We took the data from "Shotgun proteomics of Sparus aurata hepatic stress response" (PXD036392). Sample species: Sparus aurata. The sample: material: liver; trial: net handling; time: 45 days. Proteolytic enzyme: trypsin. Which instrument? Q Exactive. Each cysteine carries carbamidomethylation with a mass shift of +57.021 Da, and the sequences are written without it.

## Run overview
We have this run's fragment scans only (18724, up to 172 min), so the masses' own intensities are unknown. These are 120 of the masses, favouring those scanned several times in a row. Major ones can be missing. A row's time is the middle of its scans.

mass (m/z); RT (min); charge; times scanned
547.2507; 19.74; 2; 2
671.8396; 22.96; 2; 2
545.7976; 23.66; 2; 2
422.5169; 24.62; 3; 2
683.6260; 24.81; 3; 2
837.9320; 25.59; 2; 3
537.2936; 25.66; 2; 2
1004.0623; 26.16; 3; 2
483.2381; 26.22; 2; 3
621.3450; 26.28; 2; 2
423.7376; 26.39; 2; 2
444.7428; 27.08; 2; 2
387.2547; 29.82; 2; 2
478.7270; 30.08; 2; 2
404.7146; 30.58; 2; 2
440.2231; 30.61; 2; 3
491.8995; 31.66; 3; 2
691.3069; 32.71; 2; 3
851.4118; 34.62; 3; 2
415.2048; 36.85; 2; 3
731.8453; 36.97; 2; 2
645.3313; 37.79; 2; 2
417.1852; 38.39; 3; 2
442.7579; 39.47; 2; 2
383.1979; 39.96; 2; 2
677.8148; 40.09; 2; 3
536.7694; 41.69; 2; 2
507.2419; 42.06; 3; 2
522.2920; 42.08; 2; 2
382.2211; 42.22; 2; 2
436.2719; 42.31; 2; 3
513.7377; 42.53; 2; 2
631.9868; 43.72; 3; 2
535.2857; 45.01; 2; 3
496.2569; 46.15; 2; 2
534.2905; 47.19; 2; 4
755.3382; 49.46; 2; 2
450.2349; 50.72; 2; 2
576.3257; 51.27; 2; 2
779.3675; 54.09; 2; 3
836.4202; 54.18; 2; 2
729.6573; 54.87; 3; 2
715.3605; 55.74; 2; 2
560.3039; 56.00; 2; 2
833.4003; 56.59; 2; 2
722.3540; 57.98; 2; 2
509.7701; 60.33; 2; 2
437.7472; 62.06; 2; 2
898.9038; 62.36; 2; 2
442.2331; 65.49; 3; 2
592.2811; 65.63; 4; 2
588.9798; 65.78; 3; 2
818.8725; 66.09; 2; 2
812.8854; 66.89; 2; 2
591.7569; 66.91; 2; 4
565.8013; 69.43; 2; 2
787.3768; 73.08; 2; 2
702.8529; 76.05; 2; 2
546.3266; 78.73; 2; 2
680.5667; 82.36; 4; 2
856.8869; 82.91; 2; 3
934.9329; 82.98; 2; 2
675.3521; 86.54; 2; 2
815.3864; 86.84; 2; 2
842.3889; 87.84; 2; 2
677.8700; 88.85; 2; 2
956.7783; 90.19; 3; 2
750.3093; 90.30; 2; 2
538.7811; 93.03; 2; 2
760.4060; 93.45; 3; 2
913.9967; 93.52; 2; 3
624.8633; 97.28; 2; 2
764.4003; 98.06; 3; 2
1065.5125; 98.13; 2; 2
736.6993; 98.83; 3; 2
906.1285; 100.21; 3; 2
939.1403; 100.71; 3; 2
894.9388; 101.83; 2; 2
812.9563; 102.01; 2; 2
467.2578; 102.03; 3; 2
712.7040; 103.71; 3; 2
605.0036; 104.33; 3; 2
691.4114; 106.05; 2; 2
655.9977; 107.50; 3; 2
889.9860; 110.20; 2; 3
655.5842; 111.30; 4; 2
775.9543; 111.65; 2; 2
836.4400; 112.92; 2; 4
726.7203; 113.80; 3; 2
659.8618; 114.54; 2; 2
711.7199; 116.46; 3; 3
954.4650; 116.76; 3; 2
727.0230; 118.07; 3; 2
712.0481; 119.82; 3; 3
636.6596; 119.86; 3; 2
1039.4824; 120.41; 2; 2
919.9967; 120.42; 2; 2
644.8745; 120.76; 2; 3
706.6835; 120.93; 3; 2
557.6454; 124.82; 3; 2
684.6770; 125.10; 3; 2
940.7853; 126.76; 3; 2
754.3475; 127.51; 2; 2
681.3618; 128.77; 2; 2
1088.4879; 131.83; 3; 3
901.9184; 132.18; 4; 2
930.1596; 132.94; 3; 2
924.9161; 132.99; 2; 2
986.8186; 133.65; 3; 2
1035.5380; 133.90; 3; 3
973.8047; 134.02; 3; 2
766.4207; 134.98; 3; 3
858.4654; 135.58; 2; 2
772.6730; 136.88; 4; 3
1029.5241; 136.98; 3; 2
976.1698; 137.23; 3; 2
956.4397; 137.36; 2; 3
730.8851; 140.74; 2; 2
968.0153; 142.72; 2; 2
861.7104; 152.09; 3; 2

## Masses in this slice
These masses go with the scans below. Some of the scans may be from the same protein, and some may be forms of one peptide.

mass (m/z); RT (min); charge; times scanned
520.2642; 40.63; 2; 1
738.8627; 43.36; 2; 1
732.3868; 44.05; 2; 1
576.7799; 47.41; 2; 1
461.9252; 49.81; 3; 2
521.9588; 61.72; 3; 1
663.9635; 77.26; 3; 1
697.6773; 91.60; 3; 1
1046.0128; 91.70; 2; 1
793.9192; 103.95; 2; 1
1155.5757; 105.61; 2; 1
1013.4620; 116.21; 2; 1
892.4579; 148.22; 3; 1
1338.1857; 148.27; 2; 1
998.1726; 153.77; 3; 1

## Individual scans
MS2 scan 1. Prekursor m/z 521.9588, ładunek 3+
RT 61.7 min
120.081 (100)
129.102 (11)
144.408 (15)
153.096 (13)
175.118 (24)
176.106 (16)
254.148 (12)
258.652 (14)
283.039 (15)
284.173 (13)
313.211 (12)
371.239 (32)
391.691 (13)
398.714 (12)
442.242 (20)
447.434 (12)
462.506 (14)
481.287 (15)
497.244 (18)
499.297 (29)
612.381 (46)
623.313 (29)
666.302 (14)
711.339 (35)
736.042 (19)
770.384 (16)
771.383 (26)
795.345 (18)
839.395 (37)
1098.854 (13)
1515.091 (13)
Assigned peaks: 175.12 is y1; 371.24 is y3; 391.69 is b8^2; 481.29 is y4-H2O; 497.24 is b5; 499.30 is y4; 612.38 is y5; 711.34 is b7; 839.40 is b9
What it could be:
#1 RPGADVDAGLLQPVR (prob. 0.99)

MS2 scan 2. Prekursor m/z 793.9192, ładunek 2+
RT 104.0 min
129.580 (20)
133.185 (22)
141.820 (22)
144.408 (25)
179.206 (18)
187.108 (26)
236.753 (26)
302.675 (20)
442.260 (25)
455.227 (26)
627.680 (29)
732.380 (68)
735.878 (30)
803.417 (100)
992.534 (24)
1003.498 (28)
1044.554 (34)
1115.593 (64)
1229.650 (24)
Assigned peaks: 187.11 is b2; 732.38 is y6; 803.42 is y7; 1044.55 is y9; 1115.59 is y10
What it could be:
#1 SVVDAAQIAGLNCLR (prob. 0.90)

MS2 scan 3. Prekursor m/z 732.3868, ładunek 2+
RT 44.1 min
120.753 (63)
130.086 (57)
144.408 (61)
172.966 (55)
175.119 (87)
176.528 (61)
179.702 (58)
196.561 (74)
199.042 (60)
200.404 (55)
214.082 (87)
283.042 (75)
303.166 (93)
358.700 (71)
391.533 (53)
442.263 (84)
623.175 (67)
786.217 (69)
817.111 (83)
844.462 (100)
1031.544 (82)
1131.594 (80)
Assigned peaks: none
What it could be: not identified

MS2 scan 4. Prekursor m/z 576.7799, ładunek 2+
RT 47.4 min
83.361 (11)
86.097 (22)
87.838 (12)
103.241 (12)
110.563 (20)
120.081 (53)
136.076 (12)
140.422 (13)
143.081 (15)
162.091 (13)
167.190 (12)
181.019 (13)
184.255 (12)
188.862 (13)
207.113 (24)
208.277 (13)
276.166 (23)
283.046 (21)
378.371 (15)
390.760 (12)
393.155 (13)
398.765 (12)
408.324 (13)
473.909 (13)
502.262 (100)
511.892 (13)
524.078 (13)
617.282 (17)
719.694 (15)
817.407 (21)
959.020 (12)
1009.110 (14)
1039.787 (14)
Assigned peaks: 86.10 is immonium L/I; 120.08 is immonium F; 207.11 is a2; 276.17 is y2; 502.26 is y4; 617.28 is y5; 817.41 is y7
What it could be:
#1 FSTSIDPETR (prob. 0.90)

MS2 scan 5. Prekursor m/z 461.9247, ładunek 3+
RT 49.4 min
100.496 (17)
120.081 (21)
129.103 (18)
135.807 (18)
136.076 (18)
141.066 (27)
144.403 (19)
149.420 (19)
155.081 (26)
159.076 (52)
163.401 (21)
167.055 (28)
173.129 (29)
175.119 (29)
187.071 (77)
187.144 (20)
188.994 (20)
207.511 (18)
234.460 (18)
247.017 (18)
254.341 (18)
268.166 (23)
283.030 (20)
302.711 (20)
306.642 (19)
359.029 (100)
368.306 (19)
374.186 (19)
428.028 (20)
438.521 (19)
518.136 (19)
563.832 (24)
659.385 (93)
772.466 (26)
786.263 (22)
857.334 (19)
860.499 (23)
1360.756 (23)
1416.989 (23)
Assigned peaks: 159.08 is a2; 175.12 is y1; 187.07 is b2; 268.17 is PGL internal; 563.83 is y11^2; 659.39 is y6; 772.47 is y7
What it could be:
#1 GEAPGLSIGEVAKR (prob. 0.90)

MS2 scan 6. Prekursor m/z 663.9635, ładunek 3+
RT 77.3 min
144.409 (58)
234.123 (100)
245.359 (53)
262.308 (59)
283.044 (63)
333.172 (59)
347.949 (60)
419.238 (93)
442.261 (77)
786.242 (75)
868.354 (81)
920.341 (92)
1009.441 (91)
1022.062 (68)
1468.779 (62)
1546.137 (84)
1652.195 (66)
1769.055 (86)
Assigned peaks: 419.24 is y3; 868.35 is b8; 1009.44 is y8
What it could be:
#1 WHSAAEEGLSDCEVFPR (prob. 0.60)

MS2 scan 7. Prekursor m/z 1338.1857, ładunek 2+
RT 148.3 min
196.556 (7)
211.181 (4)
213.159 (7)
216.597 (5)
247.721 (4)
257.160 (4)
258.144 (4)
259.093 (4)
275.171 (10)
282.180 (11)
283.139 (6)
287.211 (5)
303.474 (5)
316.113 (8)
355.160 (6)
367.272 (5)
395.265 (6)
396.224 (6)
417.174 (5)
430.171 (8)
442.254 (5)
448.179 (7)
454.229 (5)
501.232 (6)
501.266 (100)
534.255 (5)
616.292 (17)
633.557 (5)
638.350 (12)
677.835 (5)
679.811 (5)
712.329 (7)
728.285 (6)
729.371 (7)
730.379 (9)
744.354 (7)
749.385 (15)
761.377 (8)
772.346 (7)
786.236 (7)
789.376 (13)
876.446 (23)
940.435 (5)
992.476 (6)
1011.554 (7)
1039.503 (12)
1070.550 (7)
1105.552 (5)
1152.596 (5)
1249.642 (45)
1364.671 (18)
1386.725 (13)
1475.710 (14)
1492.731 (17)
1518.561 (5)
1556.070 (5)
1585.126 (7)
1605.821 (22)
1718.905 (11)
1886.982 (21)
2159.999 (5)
Assigned peaks: 213.16 is b2; 257.16 is y2-H2O; 258.14 is y2-NH3; 259.09 is EE internal; 275.17 is y2; 282.18 is PAL internal; 283.14 is NPA internal; 316.11 is EEG internal; 355.16 is PEQ internal; 395.27 is PALI internal; 396.22 is NPAL internal; 448.18 is EGFN internal; 454.23 is IQDP internal; 501.27 is y4; 616.29 is y5; 638.35 is PALIQD internal; 729.37 is y6; 749.39 is PLYFLD internal; 761.38 is a7; 772.35 is b7-NH3; 789.38 is b7; 876.45 is y7; 940.44 is b9-NH3; 1039.50 is y8; 1070.55 is b10; 1152.60 is y9; 1249.64 is y10; 1364.67 is y11; 1475.71 is y12-NH3; 1492.73 is y12; 1605.82 is y13; 1718.91 is y14; 1886.98 is y16
What it could be:
#1 LVEEGFNPALIQDPLYFLDPEQK (prob. 0.99)

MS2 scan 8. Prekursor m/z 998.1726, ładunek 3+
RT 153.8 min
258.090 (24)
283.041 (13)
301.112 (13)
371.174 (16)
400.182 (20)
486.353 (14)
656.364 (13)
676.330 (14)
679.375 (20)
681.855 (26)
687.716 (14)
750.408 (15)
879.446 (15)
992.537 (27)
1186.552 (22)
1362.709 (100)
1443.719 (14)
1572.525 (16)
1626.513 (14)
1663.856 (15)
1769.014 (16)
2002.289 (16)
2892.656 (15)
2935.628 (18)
Assigned peaks: 258.09 is PC internal; 301.11 is b3; 371.17 is PCI internal; 400.18 is b4; 679.38 is y6; 681.86 is y12^2; 750.41 is y7; 879.45 is y8; 992.54 is y9; 1186.55 is b12; 1362.71 is y12
What it could be:
#1 GENVATSEVADILTMVPCILEANVYGVK (prob. 0.90)

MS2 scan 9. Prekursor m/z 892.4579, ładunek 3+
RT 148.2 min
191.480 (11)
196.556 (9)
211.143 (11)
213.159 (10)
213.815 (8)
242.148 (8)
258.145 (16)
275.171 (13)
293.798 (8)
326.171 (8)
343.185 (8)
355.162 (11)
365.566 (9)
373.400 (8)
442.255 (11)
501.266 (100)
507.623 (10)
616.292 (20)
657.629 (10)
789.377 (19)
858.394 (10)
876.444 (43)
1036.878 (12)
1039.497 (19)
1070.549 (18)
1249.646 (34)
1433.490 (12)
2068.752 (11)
Same neutral mass as scan 7, at another charge and at about the same time. The peaks in common include that scan's b2, b7, b10, y2, y4, y5, y7 and y10.
Assigned peaks: 211.14 is PL internal; 213.16 is b2; 242.15 is IQ internal; 258.15 is y2-NH3; 275.17 is y2; 326.17 is DPL internal; 355.16 is PEQ internal; 501.27 is y4; 616.29 is y5; 789.38 is b7; 876.44 is y7; 1070.55 is b10; 1249.65 is y10
What it could be:
#1 LVEEGFNPALIQDPLYFLDPEQK (prob. 0.90)

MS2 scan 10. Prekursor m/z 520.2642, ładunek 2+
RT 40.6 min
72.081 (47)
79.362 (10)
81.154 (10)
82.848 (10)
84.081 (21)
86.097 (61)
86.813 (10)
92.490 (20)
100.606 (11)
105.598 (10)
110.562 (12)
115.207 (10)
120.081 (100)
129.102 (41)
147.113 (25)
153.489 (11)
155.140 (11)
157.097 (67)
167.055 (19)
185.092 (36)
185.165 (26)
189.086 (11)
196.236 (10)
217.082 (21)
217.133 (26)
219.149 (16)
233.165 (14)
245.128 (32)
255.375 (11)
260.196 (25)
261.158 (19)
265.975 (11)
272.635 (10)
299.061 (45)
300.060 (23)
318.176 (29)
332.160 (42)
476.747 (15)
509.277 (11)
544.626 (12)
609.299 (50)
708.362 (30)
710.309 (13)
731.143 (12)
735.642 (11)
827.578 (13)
Assigned peaks: 72.08 is immonium V; 84.08 is immonium K-NH3; 120.08 is immonium F; 129.10 is y1-H2O; 147.11 is y1; 157.10 is a2; 185.09 is b2; 217.13 is PF-CO internal; 245.13 is PF internal; 261.16 is y2; 318.18 is y3; 332.16 is b3; 476.75 is y9^2; 609.30 is y6; 708.36 is y7
What it could be:
#1 SPFVGYAGNK (prob. 0.99)

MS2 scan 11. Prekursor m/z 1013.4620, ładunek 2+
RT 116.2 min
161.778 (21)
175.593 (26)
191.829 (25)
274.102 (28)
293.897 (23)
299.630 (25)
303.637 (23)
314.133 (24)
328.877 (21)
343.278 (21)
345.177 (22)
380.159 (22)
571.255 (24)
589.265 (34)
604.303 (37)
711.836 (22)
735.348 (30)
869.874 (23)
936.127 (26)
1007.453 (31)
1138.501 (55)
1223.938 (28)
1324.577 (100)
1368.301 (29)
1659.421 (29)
Assigned peaks: 274.10 is ASD internal; 345.18 is y3-NH3; 571.26 is b6-H2O; 589.27 is b6; 604.30 is y5; 735.35 is y6; 1007.45 is y9; 1138.50 is y10; 1324.58 is y11
What it could be:
#1 LASDAMIWMNSAMNQQSK (prob. 0.90)

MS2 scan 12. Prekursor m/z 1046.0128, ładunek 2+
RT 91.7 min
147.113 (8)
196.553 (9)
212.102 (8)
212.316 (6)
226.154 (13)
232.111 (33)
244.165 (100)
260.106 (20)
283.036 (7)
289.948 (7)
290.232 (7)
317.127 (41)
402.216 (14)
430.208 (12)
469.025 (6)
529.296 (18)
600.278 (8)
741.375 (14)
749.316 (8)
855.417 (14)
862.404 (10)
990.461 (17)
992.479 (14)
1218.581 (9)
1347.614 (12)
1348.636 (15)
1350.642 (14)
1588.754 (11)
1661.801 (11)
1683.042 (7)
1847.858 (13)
Assigned peaks: 147.11 is y1; 212.10 is NP internal; 226.15 is y2-H2O; 232.11 is a2; 244.17 is y2; 260.11 is b2; 317.13 is b3; 402.22 is a4; 430.21 is b4; 529.30 is y5; 741.38 is y7; 855.42 is y8; 992.48 is y9; 1218.58 is b12-H2O; 1348.64 is y13; 1350.64 is b13; 1661.80 is y16; 1847.86 is b18
What it could be:
#1 CVGIAEIDGAIHNPDGIDPK (prob. 0.99)

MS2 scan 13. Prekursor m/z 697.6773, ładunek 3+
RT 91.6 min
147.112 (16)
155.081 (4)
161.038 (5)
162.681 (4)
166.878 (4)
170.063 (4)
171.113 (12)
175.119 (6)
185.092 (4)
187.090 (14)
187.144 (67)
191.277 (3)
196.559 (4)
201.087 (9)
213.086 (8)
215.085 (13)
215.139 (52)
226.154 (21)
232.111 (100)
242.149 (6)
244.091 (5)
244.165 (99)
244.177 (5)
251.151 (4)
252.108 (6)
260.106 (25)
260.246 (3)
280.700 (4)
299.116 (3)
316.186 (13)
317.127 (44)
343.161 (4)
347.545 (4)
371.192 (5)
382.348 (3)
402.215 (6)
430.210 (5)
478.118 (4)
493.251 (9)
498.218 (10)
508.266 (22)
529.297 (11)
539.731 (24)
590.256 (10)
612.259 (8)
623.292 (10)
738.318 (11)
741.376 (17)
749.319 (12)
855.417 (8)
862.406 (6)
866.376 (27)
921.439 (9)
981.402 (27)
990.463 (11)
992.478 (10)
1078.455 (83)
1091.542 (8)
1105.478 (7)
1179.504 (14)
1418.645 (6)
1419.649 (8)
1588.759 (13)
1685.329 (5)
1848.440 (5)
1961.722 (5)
Same neutral mass as scan 12, in a different charge state and at about the same time. Recurring here: that scan's b3, b4, y1, y2, y5, y7, y8 and y9.
Assigned peaks: 147.11 is y1; 226.15 is y2-H2O; 232.11 is a2; 242.15 is GIA internal; 244.09 is DGA internal; 244.17 is y2; 260.11 is b2; 299.12 is b3-H2O; 317.13 is b3; 371.19 is y7^2; 402.22 is a4; 430.21 is b4; 498.22 is PDGID internal; 529.30 is y5; 741.38 is y7; 855.42 is y8; 992.48 is y9
What it could be:
#1 CVGIAEIDGAIHNPDGIDPK (prob. 0.90)

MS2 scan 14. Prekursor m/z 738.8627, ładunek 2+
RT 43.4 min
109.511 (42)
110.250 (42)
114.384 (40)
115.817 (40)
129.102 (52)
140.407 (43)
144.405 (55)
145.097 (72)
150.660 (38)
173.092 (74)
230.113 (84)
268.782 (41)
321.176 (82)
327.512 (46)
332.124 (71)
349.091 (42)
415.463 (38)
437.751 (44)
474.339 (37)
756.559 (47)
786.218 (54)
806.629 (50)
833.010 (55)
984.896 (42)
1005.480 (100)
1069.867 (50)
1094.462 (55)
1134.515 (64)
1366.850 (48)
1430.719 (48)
Assigned peaks: 129.10 is y1-H2O; 145.10 is a2; 173.09 is b2; 230.11 is b3; 321.18 is y3; 1005.48 is y11; 1134.52 is y12
What it could be:
#1 TAGLEGDEAAAAVSSK (prob. 0.90)

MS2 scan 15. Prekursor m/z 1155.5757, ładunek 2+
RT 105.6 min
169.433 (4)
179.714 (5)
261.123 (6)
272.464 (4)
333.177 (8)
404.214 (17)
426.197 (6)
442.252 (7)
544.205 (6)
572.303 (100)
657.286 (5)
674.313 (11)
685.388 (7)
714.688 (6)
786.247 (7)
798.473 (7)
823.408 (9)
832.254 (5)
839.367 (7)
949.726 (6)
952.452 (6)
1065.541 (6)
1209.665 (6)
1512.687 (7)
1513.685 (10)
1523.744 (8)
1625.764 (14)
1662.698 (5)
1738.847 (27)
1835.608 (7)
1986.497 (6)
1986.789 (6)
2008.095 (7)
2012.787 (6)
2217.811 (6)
Assigned peaks: 261.12 is b2; 333.18 is y3; 404.21 is y4; 426.20 is PAAGE internal; 544.21 is b5-NH3; 572.30 is y6; 657.29 is b6-NH3; 674.31 is b6; 685.39 is y7; 798.47 is y8; 1512.69 is b13; 1513.69 is b13 isotope; 1523.74 is y14; 1625.76 is b14; 1738.85 is b15
What it could be:
#1 PYEGNILEADCHILIPAAGEK (prob. 0.90)

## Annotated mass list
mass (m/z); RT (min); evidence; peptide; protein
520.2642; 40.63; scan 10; SPFVGYAGNK; long-chain-fatty-acid--CoA ligase (A0A671VW23)
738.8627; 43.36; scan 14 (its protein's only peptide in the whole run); TAGLEGDEAAAAVSSK; slc47a1 (rests on one peptide)
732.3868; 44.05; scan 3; unknown; -
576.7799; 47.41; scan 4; FSTSIDPETR; trypsin (A0A671UGD5)
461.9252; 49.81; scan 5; GEAPGLSIGEVAKR; High mobility group-T protein-like (A0A671YGC2)
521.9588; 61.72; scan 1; RPGADVDAGLLQPVR; FN1
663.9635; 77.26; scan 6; WHSAAEEGLSDCEVFPR (uncertain); HSPA4, if the peptide is right
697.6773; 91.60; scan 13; CVGIAEIDGAIHNPDGIDPK; GLUD2
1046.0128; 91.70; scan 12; CVGIAEIDGAIHNPDGIDPK; GLUD2
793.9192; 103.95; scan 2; SVVDAAQIAGLNCLR; HSPA4
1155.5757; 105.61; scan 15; PYEGNILEADCHILIPAAGEK; GLUD2
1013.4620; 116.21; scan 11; LASDAMIWMNSAMNQQSK; HSPA4
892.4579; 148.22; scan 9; LVEEGFNPALIQDPLYFLDPEQK; long-chain-fatty-acid--CoA ligase (A0A671VW23)
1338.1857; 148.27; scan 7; LVEEGFNPALIQDPLYFLDPEQK; long-chain-fatty-acid--CoA ligase (A0A671VW23)
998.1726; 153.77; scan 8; GENVATSEVADILTMVPCILEANVYGVK; long-chain-fatty-acid--CoA ligase (A0A671VW23)

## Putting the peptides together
- Scans 2 and 11: 2 peptides of Heat shock protein 4b (HSPA4, A0A671WZW0). These scans cover residues 155-169 and 740-757 of its 844 residues. Scan 6 may belong here too.
- Scans 7, 8, 9 and 10: 3 peptides of long-chain-fatty-acid--CoA ligase (zgc:101540, A0A671VW23). These scans cover residues 433-442, 489-516 and 578-600 of its 620 residues.
- Scans 12, 13 and 15: 2 peptides of glutamate dehydrogenase [NAD(P)(+)] (GLUD2, A0A671YX47). These scans cover residues 311-330 and 350-370 of its 542 residues.